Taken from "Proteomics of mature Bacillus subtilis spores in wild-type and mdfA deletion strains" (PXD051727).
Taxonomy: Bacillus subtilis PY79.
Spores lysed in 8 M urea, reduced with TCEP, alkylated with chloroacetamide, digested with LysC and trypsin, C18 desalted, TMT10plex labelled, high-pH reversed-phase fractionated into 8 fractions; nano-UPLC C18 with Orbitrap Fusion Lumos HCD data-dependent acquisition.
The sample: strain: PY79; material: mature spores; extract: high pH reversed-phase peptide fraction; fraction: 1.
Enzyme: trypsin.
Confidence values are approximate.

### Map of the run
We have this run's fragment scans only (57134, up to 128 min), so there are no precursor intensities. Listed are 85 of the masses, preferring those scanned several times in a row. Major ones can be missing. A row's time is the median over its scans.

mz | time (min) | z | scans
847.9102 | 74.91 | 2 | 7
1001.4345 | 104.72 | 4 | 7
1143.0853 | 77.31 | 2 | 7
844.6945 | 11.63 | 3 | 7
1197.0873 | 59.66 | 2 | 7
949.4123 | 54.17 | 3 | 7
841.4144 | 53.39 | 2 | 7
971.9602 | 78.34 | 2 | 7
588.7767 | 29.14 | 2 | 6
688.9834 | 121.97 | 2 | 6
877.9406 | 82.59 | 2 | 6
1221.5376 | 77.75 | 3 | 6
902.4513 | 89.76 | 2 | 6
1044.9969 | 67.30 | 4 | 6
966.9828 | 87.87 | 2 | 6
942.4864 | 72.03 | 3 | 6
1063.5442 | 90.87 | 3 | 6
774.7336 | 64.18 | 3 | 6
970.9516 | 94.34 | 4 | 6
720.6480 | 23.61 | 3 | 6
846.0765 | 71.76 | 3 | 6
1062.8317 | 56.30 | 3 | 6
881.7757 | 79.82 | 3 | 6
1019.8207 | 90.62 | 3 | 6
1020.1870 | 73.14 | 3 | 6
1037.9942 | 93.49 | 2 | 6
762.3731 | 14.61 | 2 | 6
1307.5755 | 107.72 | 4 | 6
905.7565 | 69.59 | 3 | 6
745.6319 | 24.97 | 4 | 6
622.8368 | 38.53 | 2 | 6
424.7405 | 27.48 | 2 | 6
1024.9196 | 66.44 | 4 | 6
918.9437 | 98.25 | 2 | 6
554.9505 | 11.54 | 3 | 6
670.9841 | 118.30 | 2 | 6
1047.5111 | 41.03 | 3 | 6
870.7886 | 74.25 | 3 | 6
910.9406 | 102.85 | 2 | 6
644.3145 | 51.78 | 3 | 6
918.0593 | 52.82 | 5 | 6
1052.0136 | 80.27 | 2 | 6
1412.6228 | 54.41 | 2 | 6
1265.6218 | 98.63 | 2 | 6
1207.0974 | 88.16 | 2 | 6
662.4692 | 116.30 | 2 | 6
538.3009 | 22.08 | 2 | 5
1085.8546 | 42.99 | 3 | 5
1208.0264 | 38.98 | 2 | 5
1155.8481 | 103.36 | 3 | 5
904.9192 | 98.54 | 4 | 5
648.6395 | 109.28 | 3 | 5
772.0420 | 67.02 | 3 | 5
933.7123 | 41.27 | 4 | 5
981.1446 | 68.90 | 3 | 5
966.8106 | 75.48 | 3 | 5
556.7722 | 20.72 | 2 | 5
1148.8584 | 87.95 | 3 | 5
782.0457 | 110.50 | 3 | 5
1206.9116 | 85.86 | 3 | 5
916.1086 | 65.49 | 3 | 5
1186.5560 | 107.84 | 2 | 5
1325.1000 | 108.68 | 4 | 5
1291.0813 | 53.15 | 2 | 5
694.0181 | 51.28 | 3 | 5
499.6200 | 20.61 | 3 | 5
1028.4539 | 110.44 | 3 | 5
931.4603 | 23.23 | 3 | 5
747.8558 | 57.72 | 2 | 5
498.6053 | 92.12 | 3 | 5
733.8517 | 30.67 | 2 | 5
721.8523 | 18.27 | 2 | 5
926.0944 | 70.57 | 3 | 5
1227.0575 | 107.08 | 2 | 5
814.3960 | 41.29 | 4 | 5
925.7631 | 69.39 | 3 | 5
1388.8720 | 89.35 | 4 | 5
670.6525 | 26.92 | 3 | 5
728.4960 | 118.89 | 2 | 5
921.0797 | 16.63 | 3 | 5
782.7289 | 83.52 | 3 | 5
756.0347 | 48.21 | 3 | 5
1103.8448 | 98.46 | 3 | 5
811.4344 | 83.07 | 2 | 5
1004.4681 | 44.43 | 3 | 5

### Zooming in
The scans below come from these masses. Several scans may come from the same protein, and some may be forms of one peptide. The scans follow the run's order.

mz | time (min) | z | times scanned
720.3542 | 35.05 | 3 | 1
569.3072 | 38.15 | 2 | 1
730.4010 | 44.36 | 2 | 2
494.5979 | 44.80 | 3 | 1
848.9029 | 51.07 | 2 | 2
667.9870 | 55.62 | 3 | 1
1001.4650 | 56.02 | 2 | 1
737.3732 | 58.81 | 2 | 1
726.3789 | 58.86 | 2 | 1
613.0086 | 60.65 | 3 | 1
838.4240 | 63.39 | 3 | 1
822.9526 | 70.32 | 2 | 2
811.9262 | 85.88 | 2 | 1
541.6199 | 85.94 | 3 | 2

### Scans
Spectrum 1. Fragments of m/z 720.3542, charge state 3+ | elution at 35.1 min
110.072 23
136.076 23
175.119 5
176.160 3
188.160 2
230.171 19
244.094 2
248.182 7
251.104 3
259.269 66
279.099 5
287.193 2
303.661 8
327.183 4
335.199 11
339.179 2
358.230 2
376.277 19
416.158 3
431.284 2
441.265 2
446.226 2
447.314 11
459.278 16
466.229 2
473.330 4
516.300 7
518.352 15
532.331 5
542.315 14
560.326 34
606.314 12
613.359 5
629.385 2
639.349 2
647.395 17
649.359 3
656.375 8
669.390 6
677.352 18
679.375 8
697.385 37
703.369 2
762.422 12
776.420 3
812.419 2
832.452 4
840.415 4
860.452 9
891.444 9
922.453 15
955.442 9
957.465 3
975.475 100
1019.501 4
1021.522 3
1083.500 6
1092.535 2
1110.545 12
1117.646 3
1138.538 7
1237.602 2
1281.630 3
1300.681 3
Identified fragments:
| m/z | ion |
|---|---|
| 376.277 | y(1) +K[TMT6plex] |
| 447.314 | y(2) +A |
| 518.352 | y(3) +A |
| 647.395 | y(4) +E |
| 762.422 | y(5) +N[Deamidated] |
| 922.453 | y(6) +C[Carbamidomethyl] |
| 1021.522 | y(7) +V |
| 287.193 | b(1) +[TMT6plex]-G |
| 358.230 | b(2) +A |
| 459.278 | b(3) +T |
| 560.326 | b(4) +T |
| 697.385 | b(5) +H |
| 860.452 | b(6) +Y |
| 975.475 | b(7) +D |
| 1138.538 | b(8) +Y |
| 1237.602 | b(9) +V |
| 629.385 | y(4)-H2O |
| 441.265 | b(3)-H2O |
| 542.315 | b(4)-H2O |
| 679.375 | b(5)-H2O |
| 957.465 | b(7)-H2O |
| 431.284 | a(3) |
| 532.331 | a(4) |
| 669.390 | a(5) |
| 832.452 | a(6) |
| 1110.545 | a(8) |
| 251.104 | internal YD-CO |
| 279.099 | internal YD |
| 416.158 | internal HYD |
| 110.072 | imm H |
| 136.076 | imm Y |
| 230.171 | intact tag |
Candidate peptides:
1) [TMT6plex]-GATTHYDYVC[Carbamidomethyl]N[Deamidated]EAAK[TMT6plex] (very strong)
Source protein: 6,7-dimethyl-8-ribityllumazine synthase (ribH, P11998)

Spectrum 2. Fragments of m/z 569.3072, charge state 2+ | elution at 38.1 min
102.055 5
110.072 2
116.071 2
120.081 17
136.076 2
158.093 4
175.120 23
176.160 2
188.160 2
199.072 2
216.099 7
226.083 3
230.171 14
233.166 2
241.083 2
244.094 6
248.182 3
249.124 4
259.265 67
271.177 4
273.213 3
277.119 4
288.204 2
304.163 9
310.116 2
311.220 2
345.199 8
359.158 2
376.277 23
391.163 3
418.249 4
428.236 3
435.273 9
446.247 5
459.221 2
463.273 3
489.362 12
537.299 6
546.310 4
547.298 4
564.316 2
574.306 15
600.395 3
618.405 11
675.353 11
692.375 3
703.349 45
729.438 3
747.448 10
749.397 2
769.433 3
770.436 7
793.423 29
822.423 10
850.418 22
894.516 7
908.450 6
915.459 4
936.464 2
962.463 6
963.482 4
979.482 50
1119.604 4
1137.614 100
Identified fragments:
| m/z | ion |
|---|---|
| 175.120 | y(1) +R |
| 288.204 | y(2) +L |
| 435.273 | y(3) +F |
| 564.316 | y(4) +E |
| 692.375 | y(5) +Q |
| 793.423 | y(6) +T |
| 345.199 | b(1) +[TMT6plex]-D |
| 446.247 | b(2) +T |
| 574.306 | b(3) +Q |
| 703.349 | b(4) +E |
| 850.418 | b(5) +F |
| 158.093 | y(1)-NH3 |
| 271.177 | y(2)-NH3 |
| 675.353 | y(5)-NH3 |
| 428.236 | b(2)-H2O |
| 418.249 | a(2) |
| 546.310 | a(3) |
| 822.423 | a(5) |
| 1137.614 | precursor |
| 359.158 | internal TQE |
| 102.055 | imm E |
| 120.081 | imm F |
| 230.171 | intact tag |
Candidate peptides:
1) [TMT6plex]-DTQEFLR (very strong)
Source protein: Putative dipeptidase YtjP (ytjP, O34944)

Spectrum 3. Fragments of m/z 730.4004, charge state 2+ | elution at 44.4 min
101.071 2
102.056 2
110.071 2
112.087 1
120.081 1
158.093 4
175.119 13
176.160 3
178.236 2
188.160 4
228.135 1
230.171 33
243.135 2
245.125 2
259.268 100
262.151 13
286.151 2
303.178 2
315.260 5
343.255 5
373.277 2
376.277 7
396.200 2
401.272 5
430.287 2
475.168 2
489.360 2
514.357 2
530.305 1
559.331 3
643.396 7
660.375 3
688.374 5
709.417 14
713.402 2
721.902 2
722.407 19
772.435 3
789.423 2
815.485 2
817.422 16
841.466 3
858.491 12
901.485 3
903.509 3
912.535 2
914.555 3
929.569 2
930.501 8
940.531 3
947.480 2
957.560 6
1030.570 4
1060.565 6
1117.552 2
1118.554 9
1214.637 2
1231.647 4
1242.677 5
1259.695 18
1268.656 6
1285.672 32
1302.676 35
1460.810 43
Identified fragments:
| m/z | ion |
|---|---|
| 175.119 | y(1) +R |
| 303.178 | y(2) +Q |
| 530.305 | y(4) +VQ |
| 643.396 | y(5) +L |
| 772.435 | y(6) +E |
| 901.485 | y(7) +E |
| 1117.552 | y(9) +SE |
| 343.255 | b(1) +[TMT6plex]-L |
| 430.287 | b(2) +S |
| 559.331 | b(3) +E |
| 688.374 | b(4) +E |
| 817.422 | b(5) +E |
| 930.501 | b(6) +L |
| 158.093 | y(1)-NH3 |
| 286.151 | y(2)-NH3 |
| 1268.656 | b(9)-NH3 |
| 315.260 | a(1) |
| 660.375 | a(4) |
| 789.423 | a(5) |
| 475.168 | internal SEEE |
| 101.071 | imm Q |
| 102.056 | imm E |
| 112.087 | imm R-NH3 |
| 230.171 | intact tag |
Candidate peptides:
1) [TMT6plex]-LSEEELVQQR (very strong)
Source protein: Acetyl-coenzyme A carboxylase carboxyl transferase subunit alpha (accA, O34847)

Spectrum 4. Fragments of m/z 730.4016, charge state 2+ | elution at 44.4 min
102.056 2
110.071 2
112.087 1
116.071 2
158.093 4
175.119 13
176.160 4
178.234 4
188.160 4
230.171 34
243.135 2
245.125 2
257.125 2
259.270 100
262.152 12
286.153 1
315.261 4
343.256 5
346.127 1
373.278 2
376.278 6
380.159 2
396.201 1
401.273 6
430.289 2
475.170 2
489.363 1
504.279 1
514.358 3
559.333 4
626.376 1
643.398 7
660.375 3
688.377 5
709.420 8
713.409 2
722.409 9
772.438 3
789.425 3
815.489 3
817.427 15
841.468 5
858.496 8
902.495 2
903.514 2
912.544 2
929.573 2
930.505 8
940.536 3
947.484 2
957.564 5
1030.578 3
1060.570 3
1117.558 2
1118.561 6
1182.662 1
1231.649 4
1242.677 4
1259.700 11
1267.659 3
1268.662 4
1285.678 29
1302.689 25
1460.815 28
Same precursor as scan 3 and at about the same time. The peaks in common include that scan's b(3), b(4), b(5), b(6), y(1), y(5), y(6) and y(9).
Identified fragments:
| m/z | ion |
|---|---|
| 175.119 | y(1) +R |
| 643.398 | y(5) |
| 772.438 | y(6) +E |
| 1117.558 | y(9) +SEE |
| 343.256 | b(1) +[TMT6plex]-L |
| 430.289 | b(2) +S |
| 559.333 | b(3) +E |
| 688.377 | b(4) +E |
| 817.427 | b(5) +E |
| 930.505 | b(6) +L |
| 1285.678 | b(9) +VQQ |
| 158.093 | y(1)-NH3 |
| 286.153 | y(2)-NH3 |
| 626.376 | y(5)-NH3 |
| 1268.662 | b(9)-NH3 |
| 315.261 | a(1) |
| 789.425 | a(5) |
| 346.127 | internal SEE |
| 475.170 | internal SEEE |
| 102.056 | imm E |
| 112.087 | imm R-NH3 |
| 230.171 | intact tag |
Candidate peptides:
1) [TMT6plex]-LSEEELVQQR (very strong)
Source protein: Acetyl-coenzyme A carboxylase carboxyl transferase subunit alpha (accA, O34847)

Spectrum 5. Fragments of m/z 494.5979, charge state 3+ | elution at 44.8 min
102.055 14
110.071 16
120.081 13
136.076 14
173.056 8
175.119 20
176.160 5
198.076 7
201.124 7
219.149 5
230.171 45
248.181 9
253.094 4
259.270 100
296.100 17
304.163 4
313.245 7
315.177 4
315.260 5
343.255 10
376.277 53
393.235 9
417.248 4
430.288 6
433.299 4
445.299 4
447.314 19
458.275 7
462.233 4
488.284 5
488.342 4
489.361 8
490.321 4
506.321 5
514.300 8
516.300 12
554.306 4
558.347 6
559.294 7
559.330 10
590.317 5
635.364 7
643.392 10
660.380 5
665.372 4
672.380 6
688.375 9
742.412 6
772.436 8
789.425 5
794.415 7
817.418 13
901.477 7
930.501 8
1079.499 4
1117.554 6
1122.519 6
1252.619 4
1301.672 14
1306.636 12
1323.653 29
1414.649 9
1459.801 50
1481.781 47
Identified fragments: nothing assigned
Candidate peptides: unknown

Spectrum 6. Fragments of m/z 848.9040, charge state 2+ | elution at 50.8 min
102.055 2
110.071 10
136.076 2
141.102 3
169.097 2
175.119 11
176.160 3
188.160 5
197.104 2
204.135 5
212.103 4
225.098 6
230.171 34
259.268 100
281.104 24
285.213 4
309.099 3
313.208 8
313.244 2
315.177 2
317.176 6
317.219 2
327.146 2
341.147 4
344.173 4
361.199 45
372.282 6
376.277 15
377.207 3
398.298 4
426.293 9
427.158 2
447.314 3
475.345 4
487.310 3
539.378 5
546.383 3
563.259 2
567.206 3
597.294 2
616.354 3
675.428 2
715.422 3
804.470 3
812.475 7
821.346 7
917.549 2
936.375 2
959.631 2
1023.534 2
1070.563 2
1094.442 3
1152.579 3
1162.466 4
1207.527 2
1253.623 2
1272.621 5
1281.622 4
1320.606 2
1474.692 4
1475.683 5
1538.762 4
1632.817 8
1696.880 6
Identified fragments:
| m/z | ion |
|---|---|
| 175.119 | y(1) +R |
| 361.199 | y(2) +W |
| 563.259 | y(4) +SD |
| 821.346 | y(6) +EE |
| 936.375 | y(7) +D |
| 1094.442 | y(9) +GT |
| 1207.527 | y(10) +I |
| 1320.606 | y(11) +I |
| 377.207 | b(1) +[TMT6plex]-M[Oxidation] |
| 344.173 | y(2)-NH3 |
| 426.293 | b(2)-CH4SO |
| 539.378 | b(3)-CH4SO |
| 812.475 | b(6)-CH4SO |
| 1070.563 | b(8)-CH4SO |
| 1272.621 | b(10)-CH4SO |
| 102.055 | imm E |
| 230.171 | intact tag |
Candidate peptides:
1) [TMT6plex]-M[Oxidation]IIGTDEESDWR (very strong)
Source protein: Putative dipeptidase YtjP (ytjP, O34944)

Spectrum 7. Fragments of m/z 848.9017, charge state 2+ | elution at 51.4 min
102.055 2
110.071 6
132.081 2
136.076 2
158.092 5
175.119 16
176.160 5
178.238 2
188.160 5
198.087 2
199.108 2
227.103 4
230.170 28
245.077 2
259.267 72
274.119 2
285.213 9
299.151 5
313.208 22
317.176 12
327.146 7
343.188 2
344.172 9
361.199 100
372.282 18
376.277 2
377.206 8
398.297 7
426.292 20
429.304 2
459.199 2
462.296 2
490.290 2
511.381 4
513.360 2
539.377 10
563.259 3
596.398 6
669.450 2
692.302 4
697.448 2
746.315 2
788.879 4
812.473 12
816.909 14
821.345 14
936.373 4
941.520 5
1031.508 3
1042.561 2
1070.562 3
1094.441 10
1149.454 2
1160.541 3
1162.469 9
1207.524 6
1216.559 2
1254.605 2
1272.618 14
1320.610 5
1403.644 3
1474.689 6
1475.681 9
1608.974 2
Same precursor as scan 6. Recurring here: that scan's y(1), y(2), y(4), y(6), y(7), y(9), y(10) and y(11).
Identified fragments:
| m/z | ion |
|---|---|
| 175.119 | y(1) +R |
| 361.199 | y(2) +W |
| 563.259 | y(4) +SD |
| 692.302 | y(5) +E |
| 821.345 | y(6) +E |
| 936.373 | y(7) +D |
| 1094.441 | y(9) +GT |
| 1207.524 | y(10) +I |
| 1320.610 | y(11) +I |
| 377.206 | b(1) +[TMT6plex]-M[Oxidation] |
| 490.290 | b(2) +I |
| 158.092 | y(1)-NH3 |
| 343.188 | y(2)-H2O |
| 344.172 | y(2)-NH3 |
| 459.199 | y(3)-NH3 |
| 426.292 | b(2)-CH4SO |
| 539.377 | b(3)-CH4SO |
| 596.398 | b(4)-CH4SO |
| 697.448 | b(5)-CH4SO |
| 812.473 | b(6)-CH4SO |
| 941.520 | b(7)-CH4SO |
| 1070.562 | b(8)-CH4SO |
| 1272.618 | b(10)-CH4SO |
| 462.296 | a(2) |
| 816.909 | precursor-CH4SO++ |
| 102.055 | imm E |
| 230.170 | intact tag |
Candidate peptides:
1) [TMT6plex]-M[Oxidation]IIGTDEESDWR (very strong)
Source protein: Putative dipeptidase YtjP (ytjP, O34944)

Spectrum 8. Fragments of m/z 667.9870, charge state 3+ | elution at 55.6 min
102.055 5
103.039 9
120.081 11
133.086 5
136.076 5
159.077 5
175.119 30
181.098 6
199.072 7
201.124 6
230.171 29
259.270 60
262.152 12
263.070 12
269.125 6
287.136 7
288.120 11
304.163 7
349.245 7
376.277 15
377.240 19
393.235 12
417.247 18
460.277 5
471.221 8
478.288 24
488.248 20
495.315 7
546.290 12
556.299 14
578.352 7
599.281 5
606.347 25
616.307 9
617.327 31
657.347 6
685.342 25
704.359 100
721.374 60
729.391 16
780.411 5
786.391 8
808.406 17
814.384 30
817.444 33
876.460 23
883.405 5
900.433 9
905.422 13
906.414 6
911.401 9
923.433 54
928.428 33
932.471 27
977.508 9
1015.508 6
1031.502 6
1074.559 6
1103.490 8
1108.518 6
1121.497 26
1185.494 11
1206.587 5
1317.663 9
Identified fragments:
| m/z | ion |
|---|---|
| 175.119 | y(1) +R |
| 304.163 | y(2) +E |
| 417.247 | y(3) +I |
| 546.290 | y(4) +E |
| 617.327 | y(5) +A |
| 704.359 | y(6) +S |
| 817.444 | y(7) +L |
| 932.471 | y(8) +D |
| 377.240 | b(1) +[TMT6plex]-F |
| 478.288 | b(2) +T |
| 606.347 | b(3) +Q |
| 721.374 | b(4) +D |
| 808.406 | b(5) +S |
| 923.433 | b(6) +D |
| 1185.494 | b(8) +M[Oxidation]D |
| 287.136 | y(2)-NH3 |
| 1015.508 | y(9)-CH4SO |
| 460.277 | b(2)-H2O |
| 905.422 | b(6)-H2O |
| 906.414 | b(6)-NH3 |
| 1121.497 | b(8)-CH4SO |
| 349.245 | a(1) |
| 578.352 | a(3) |
| 780.411 | a(5) |
| 159.077 | internal SA |
| 201.124 | internal LS |
| 263.070 | internal DM[Oxidation] |
| 288.120 | internal SAE |
| 102.055 | imm E |
| 120.081 | imm F |
| 230.171 | intact tag |
Candidate peptides:
1) [TMT6plex]-FTQDSDM[Oxidation]DLSAEIER (strong)
Source protein: Acetyl-coenzyme A carboxylase carboxyl transferase subunit alpha (accA, O34847)

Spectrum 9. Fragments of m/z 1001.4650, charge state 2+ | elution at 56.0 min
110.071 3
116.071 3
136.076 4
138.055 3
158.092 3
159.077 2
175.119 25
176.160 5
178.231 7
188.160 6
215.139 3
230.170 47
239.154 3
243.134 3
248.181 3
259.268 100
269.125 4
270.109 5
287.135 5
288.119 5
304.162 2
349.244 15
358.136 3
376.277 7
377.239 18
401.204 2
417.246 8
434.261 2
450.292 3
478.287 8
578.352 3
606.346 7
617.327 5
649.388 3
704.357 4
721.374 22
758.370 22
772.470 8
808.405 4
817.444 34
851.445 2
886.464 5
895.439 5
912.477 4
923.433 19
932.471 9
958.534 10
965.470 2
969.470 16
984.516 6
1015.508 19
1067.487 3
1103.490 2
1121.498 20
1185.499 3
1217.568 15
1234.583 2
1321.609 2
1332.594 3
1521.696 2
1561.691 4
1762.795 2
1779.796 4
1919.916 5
The same neutral mass as scan 8, at another charge and at about the same time. The peaks in common include that scan's b(8), y(1), y(2), y(3), y(5), y(6), y(7) and y(8).
Identified fragments:
| m/z | ion |
|---|---|
| 175.119 | y(1) +R |
| 304.162 | y(2) +E |
| 417.246 | y(3) +I |
| 617.327 | y(5) +AE |
| 704.357 | y(6) +S |
| 817.444 | y(7) +L |
| 932.471 | y(8) +D |
| 377.239 | b(1) +[TMT6plex]-F |
| 478.287 | b(2) +T |
| 606.346 | b(3) +Q |
| 721.374 | b(4) +D |
| 808.405 | b(5) +S |
| 923.433 | b(6) +D |
| 1185.499 | b(8) +M[Oxidation]D |
| 158.092 | y(1)-NH3 |
| 287.135 | y(2)-NH3 |
| 1015.508 | y(9)-CH4SO |
| 1217.568 | y(11)-CH4SO |
| 1332.594 | y(12)-CH4SO |
| 1121.498 | b(8)-CH4SO |
| 1234.583 | b(9)-CH4SO |
| 1321.609 | b(10)-CH4SO |
| 1521.696 | b(12)-CH4SO |
| 349.244 | a(1) |
| 450.292 | a(2) |
| 578.352 | a(3) |
| 895.439 | a(6) |
| 969.470 | precursor-CH4SO++ |
| 270.109 | internal SAE-H2O |
| 288.119 | internal SAE |
| 401.204 | internal LSAE |
| 230.170 | intact tag |
Candidate peptides:
1) [TMT6plex]-FTQDSDM[Oxidation]DLSAEIER (very strong)
Source protein: Acetyl-coenzyme A carboxylase carboxyl transferase subunit alpha (accA, O34847)

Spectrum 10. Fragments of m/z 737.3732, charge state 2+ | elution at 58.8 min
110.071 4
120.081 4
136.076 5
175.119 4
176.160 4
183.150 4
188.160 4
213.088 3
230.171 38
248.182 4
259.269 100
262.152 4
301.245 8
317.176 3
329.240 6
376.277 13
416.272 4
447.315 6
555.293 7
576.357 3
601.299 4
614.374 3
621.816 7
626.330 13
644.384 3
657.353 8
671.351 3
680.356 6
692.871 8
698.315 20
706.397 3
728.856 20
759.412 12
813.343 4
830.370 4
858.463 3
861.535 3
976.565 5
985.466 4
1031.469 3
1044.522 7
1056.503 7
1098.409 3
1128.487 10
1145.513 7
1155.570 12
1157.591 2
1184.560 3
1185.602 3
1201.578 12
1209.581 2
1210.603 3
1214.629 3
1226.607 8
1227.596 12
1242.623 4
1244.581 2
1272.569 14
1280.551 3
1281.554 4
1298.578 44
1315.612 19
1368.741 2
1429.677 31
Identified fragments:
| m/z | ion |
|---|---|
| 830.370 | y(7) |
| 1145.513 | y(10) +SVE |
| 329.240 | b(1) +[TMT6plex]-V |
| 416.272 | b(2) +S |
| 644.384 | b(4) +VE |
| 1185.602 | b(8) |
| 1242.623 | b(9) +G |
| 813.343 | y(7)-NH3 |
| 1128.487 | y(10)-NH3 |
| 301.245 | a(1) |
| 1214.629 | a(9) |
| 136.076 | imm Y |
| 230.171 | intact tag |
Candidate peptides:
1) [TMT6plex]-VSVEDQYIGVN + a sodium ion in place of a proton (+21.982 Da) (site open) (weak)
Source protein: Acetyl-coenzyme A carboxylase carboxyl transferase subunit alpha (accA, O34847), if the peptide is right

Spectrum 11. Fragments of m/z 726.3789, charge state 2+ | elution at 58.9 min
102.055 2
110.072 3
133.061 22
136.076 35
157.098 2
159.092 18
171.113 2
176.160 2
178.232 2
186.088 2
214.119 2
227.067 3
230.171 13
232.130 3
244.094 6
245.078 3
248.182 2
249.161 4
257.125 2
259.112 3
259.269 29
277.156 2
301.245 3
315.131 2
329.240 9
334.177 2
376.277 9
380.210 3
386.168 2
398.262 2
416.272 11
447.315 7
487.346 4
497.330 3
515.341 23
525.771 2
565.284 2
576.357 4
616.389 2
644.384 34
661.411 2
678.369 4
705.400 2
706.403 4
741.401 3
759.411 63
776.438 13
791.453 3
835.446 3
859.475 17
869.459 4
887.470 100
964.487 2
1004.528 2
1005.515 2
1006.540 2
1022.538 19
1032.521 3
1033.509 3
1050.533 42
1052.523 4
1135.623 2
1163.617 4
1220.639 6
Identified fragments:
| m/z | ion |
|---|---|
| 133.061 | y(1) +N |
| 232.130 | y(2) +V |
| 329.240 | b(1) +[TMT6plex]-V |
| 416.272 | b(2) +S |
| 515.341 | b(3) +V |
| 644.384 | b(4) +E |
| 759.411 | b(5) +D |
| 887.470 | b(6) +Q |
| 1050.533 | b(7) +Y |
| 1163.617 | b(8) +I |
| 1220.639 | b(9) +G |
| 214.119 | y(2)-H2O |
| 398.262 | b(2)-H2O |
| 497.330 | b(3)-H2O |
| 741.401 | b(5)-H2O |
| 869.459 | b(6)-H2O |
| 1032.521 | b(7)-H2O |
| 1033.509 | b(7)-NH3 |
| 301.245 | a(1) |
| 487.346 | a(3) |
| 616.389 | a(4) |
| 859.475 | a(6) |
| 1022.538 | a(7) |
| 1135.623 | a(8) |
| 157.098 | internal GV |
| 171.113 | internal IG |
| 227.067 | internal ED-H2O |
| 244.094 | internal DQ |
| 245.078 | internal ED |
| 249.161 | internal YI-CO |
| 277.156 | internal YI |
| 334.177 | internal YIG |
| 102.055 | imm E |
| 136.076 | imm Y |
| 230.171 | intact tag |
Candidate peptides:
1) [TMT6plex]-VSVEDQYIGVN (very strong)
Source protein: Acetyl-coenzyme A carboxylase carboxyl transferase subunit alpha (accA, O34847)

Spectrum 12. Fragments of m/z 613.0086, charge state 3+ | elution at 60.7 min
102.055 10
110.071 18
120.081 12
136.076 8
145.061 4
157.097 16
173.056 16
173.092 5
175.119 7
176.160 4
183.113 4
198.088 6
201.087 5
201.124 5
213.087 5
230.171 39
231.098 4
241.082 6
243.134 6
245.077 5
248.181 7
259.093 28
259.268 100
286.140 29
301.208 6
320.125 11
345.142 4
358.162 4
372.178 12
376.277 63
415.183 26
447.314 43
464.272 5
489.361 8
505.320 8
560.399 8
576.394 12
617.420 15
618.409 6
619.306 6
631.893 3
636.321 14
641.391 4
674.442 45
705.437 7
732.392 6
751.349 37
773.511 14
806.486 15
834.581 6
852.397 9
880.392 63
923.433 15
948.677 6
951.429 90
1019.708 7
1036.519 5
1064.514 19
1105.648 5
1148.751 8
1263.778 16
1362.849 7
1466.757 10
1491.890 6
Identified fragments:
| m/z | ion |
|---|---|
| 376.277 | y(1) +K[TMT6plex] |
| 447.314 | y(2) +A |
| 560.399 | y(3) +I |
| 617.420 | y(4) +G |
| 674.442 | y(5) +G |
| 773.511 | y(6) +V |
| 301.208 | b(1) +[TMT6plex]-A |
| 464.272 | b(2) +Y |
| 636.321 | b(4) +GD |
| 751.349 | b(5) +D |
| 880.392 | b(6) +E |
| 951.429 | b(7) +A |
| 1064.514 | b(8) +I |
| 852.397 | a(6) |
| 923.433 | a(7) |
| 1036.519 | a(8) |
| 145.061 | internal GD-CO |
| 157.097 | internal VG |
| 173.056 | internal GD |
| 173.092 | internal EA-CO |
| 201.087 | internal EA |
| 245.077 | internal DE |
| 102.055 | imm E |
| 136.076 | imm Y |
| 230.171 | intact tag |
Candidate peptides:
1) [TMT6plex]-AYGDDEAIVGGIAK[TMT6plex] (very strong)
Source protein: Acetyl-coenzyme A carboxylase carboxyl transferase subunit alpha (accA, O34847)

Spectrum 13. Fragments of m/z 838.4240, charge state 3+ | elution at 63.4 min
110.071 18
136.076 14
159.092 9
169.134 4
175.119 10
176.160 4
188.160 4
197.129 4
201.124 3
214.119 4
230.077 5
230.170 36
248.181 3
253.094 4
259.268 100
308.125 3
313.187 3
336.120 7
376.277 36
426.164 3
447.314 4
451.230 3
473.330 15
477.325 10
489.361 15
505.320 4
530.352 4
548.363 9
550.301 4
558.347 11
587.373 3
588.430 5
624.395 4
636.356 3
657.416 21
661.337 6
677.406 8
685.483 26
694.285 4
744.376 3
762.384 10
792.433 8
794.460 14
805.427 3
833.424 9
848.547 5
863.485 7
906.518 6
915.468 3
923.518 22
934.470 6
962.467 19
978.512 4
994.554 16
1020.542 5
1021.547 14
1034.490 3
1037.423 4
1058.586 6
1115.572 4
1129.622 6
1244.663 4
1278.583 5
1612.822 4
Identified fragments:
| m/z | ion |
|---|---|
| 175.119 | y(1) +R |
| 694.285 | y(5) |
| 1037.423 | y(8) +VED |
| 558.347 | b(3) +[TMT6plex]-TNL |
| 657.416 | b(4) +V |
| 923.518 | b(6) +HE |
| 994.554 | b(7) +A |
| 530.352 | a(3) |
| 313.187 | internal AIQ |
| 451.230 | internal HEAI |
| 110.071 | imm H |
| 230.170 | intact tag |
Candidate peptides:
1) [TMT6plex]-TNLVHEAIQIQVEDEETC[Carbamidomethyl]R (strong)
Source protein: Methylthioribose-1-phosphate isomerase (mtnA, O31662)
Probable co-eluting peptide: [TMT6plex]-TSNETAEWEDGNTYPVIK[TMT6plex]/3 at m/z 838.09, with y(1) 376.277, y(2) 489.361, y(3) 588.430, b(4) 661.337, y(4) 685.483, b(5) 762.384, b(6) 833.424, y(5) 848.547, b(7) 962.467

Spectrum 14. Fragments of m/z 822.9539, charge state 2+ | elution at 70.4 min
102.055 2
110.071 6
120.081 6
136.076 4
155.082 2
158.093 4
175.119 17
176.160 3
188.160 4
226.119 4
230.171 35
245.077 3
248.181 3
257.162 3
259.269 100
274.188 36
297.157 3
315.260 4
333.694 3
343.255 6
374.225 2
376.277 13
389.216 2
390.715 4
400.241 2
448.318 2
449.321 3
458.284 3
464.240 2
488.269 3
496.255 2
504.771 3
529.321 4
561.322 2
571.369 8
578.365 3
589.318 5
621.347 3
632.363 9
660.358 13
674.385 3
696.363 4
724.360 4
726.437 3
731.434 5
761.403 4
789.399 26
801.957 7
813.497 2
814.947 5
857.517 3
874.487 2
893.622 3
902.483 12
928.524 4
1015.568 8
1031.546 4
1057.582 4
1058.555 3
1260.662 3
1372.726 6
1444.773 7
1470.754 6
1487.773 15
Identified fragments:
| m/z | ion |
|---|---|
| 175.119 | y(1) +R |
| 571.369 | b(3) +[TMT6plex]-ELV |
| 813.497 | b(5) +IE |
| 928.524 | b(6) +D |
| 158.093 | y(1)-NH3 |
| 102.055 | imm E |
| 230.171 | intact tag |
Candidate peptides:
1) [TMT6plex]-ELVIEDSIVNER (weak)
Source protein: 3-oxo-glucose-6-phosphate:glutamate aminotransferase (ntdA, O07566), if the peptide is right
Probable co-eluting peptide: [TMT6plex]-GSNTAEILLEDVR/2 at m/z 823.45, with y(2) 274.188, b(2) 374.225, y(3) 389.216, b(3) 488.269, b(4) 589.318, b(5) 660.358, b(6) 789.399, y(7) 857.517, b(7) 902.483, b(8) 1015.568, b(11) 1372.726

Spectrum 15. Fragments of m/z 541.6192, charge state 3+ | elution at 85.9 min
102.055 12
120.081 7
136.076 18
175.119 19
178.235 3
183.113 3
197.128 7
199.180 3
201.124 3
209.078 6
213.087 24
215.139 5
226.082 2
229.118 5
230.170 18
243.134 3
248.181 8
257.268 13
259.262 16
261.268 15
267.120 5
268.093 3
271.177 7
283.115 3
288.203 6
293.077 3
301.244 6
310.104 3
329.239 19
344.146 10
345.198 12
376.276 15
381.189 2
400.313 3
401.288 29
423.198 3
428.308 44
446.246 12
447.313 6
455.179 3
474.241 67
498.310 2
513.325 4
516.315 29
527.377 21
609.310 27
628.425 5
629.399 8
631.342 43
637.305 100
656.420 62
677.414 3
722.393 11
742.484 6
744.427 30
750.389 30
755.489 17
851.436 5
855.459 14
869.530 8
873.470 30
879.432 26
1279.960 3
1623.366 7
Identified fragments:
| m/z | ion |
|---|---|
| 175.119 | y(1) +R |
| 288.203 | y(2) +L |
| 401.288 | y(3) +L |
| 516.315 | y(4) +D |
| 631.342 | y(5) +D |
| 744.427 | y(6) +I |
| 873.470 | y(7) +E |
| 345.198 | b(1) +[TMT6plex]-D |
| 474.241 | b(2) +E |
| 637.305 | b(3) +Y |
| 750.389 | b(4) +I |
| 879.432 | b(5) +E |
| 271.177 | y(2)-NH3 |
| 498.310 | y(4)-H2O |
| 855.459 | y(7)-H2O |
| 446.246 | a(2) |
| 609.310 | a(3) |
| 722.393 | a(4) |
| 851.436 | a(5) |
| 201.124 | internal ID-CO |
| 215.139 | internal IE-CO |
| 229.118 | internal ID |
| 243.134 | internal IE |
| 344.146 | internal IDD |
| 102.055 | imm E |
| 136.076 | imm Y |
| 230.170 | intact tag |
Candidate peptides:
1) [TMT6plex]-DEYIEIDDLLR (very strong)
Source protein: Putative dipeptidase YtjP (ytjP, O34944)

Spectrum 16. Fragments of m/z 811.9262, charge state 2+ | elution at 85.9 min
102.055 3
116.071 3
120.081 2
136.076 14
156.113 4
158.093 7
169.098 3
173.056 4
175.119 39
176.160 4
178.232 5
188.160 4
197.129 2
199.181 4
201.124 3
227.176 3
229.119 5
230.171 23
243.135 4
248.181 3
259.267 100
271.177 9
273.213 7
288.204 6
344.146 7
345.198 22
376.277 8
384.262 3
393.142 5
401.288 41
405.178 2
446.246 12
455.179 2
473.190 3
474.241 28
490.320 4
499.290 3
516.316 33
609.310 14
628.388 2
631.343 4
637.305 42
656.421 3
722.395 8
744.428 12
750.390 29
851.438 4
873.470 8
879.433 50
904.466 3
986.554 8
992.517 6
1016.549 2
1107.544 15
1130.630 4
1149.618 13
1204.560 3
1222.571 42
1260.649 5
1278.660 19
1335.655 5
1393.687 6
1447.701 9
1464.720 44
Same neutral mass as scan 15, at another charge and at about the same time. Shared peaks include that scan's b(5), y(1), y(2), y(3), y(4), y(5), y(6) and y(7).
Identified fragments:
| m/z | ion |
|---|---|
| 175.119 | y(1) +R |
| 288.204 | y(2) +L |
| 401.288 | y(3) +L |
| 516.316 | y(4) +D |
| 631.343 | y(5) +D |
| 744.428 | y(6) +I |
| 873.470 | y(7) +E |
| 986.554 | y(8) +I |
| 1149.618 | y(9) +Y |
| 1278.660 | y(10) +E |
| 345.198 | b(1) +[TMT6plex]-D |
| 474.241 | b(2) +E |
| 637.305 | b(3) +Y |
| 750.390 | b(4) +I |
| 879.433 | b(5) +E |
| 992.517 | b(6) +I |
| 1107.544 | b(7) +D |
| 1222.571 | b(8) +D |
| 1335.655 | b(9) +L |
| 158.093 | y(1)-NH3 |
| 271.177 | y(2)-NH3 |
| 384.262 | y(3)-NH3 |
| 499.290 | y(4)-NH3 |
| 1260.649 | y(10)-H2O |
| 1204.560 | b(8)-H2O |
| 446.246 | a(2) |
| 609.310 | a(3) |
| 722.395 | a(4) |
| 851.438 | a(5) |
| 199.181 | internal LL-CO |
| 201.124 | internal ID-CO |
| 227.176 | internal LL |
| 229.119 | internal ID |
| 243.135 | internal IE |
| 344.146 | internal IDD |
| 473.190 | internal EIDD |
| 102.055 | imm E |
| 136.076 | imm Y |
| 230.171 | intact tag |
Candidate peptides:
1) [TMT6plex]-DEYIEIDDLLR (very strong)
Source protein: Putative dipeptidase YtjP (ytjP, O34944)

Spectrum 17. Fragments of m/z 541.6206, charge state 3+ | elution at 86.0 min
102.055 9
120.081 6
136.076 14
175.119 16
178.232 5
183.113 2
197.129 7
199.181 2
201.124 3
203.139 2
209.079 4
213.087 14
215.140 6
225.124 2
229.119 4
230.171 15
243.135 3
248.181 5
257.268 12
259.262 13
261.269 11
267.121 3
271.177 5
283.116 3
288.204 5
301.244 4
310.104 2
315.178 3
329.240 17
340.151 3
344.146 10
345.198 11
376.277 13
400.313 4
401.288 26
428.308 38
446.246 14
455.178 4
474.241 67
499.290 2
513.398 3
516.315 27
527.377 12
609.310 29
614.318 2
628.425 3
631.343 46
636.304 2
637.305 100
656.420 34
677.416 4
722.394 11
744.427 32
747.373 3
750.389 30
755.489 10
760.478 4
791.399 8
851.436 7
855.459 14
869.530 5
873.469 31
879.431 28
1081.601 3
The same neutral mass as scan 16, in a different charge state and at about the same time. Shared peaks include scan 16's b(5), y(1), y(2), y(3), y(4), y(5), y(6) and y(7).
Identified fragments:
| m/z | ion |
|---|---|
| 175.119 | y(1) +R |
| 288.204 | y(2) +L |
| 401.288 | y(3) +L |
| 516.315 | y(4) +D |
| 631.343 | y(5) +D |
| 744.427 | y(6) +I |
| 873.469 | y(7) +E |
| 345.198 | b(1) +[TMT6plex]-D |
| 474.241 | b(2) +E |
| 637.305 | b(3) +Y |
| 750.389 | b(4) +I |
| 879.431 | b(5) +E |
| 271.177 | y(2)-NH3 |
| 499.290 | y(4)-NH3 |
| 614.318 | y(5)-NH3 |
| 855.459 | y(7)-H2O |
| 446.246 | a(2) |
| 609.310 | a(3) |
| 722.394 | a(4) |
| 851.436 | a(5) |
| 201.124 | internal ID-CO |
| 215.140 | internal IE-CO |
| 225.124 | internal IE-H2O |
| 229.119 | internal ID |
| 243.135 | internal IE |
| 344.146 | internal IDD |
| 102.055 | imm E |
| 136.076 | imm Y |
| 230.171 | intact tag |
Candidate peptides:
1) [TMT6plex]-DEYIEIDDLLR (very strong)
Source protein: Putative dipeptidase YtjP (ytjP, O34944)

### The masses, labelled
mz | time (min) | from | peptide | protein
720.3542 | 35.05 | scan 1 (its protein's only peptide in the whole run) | [TMT6plex]-GATTHYDYVC[Carbamidomethyl]N[Deamidated]EAAK[TMT6plex] | ribH (rests on one peptide)
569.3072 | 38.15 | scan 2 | [TMT6plex]-DTQEFLR | ytjP
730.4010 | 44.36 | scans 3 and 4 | [TMT6plex]-LSEEELVQQR | accA
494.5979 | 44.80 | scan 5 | unlabelled | -
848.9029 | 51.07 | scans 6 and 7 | [TMT6plex]-M[Oxidation]IIGTDEESDWR | ytjP
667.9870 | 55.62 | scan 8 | [TMT6plex]-FTQDSDM[Oxidation]DLSAEIER | accA
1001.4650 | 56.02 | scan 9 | [TMT6plex]-FTQDSDM[Oxidation]DLSAEIER | accA
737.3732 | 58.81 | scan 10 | [TMT6plex]-VSVEDQYIGVN and a sodium ion in place of a proton (+21.982 Da), position not fixed by the fragments (only a guess) | accA, if the peptide is right
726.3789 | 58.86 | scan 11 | [TMT6plex]-VSVEDQYIGVN | accA
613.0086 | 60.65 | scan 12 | [TMT6plex]-AYGDDEAIVGGIAK[TMT6plex] | accA
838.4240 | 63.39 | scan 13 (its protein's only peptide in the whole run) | [TMT6plex]-TNLVHEAIQIQVEDEETC[Carbamidomethyl]R | mtnA (rests on one peptide)
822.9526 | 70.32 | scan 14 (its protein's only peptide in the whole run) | [TMT6plex]-ELVIEDSIVNER (uncertain) | ntdA, if the peptide is right (rests on one peptide)
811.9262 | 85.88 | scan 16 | [TMT6plex]-DEYIEIDDLLR | ytjP
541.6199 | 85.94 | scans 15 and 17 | [TMT6plex]-DEYIEIDDLLR | ytjP

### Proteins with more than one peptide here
- Scans 2, 6, 7, 15, 16 and 17: 3 peptides of Putative dipeptidase YtjP (ytjP, O34944). These scans cover residues 17-23, 144-155 and 439-449 of its 463 residues.
- Scans 3, 4, 8, 9, 11 and 12: 4 peptides of Acetyl-coenzyme A carboxylase carboxyl transferase subunit alpha (accA, O34847). These scans cover residues 24-38, 90-103, 296-305 and 315-325 of its 325 residues. Scan 10 may belong here too.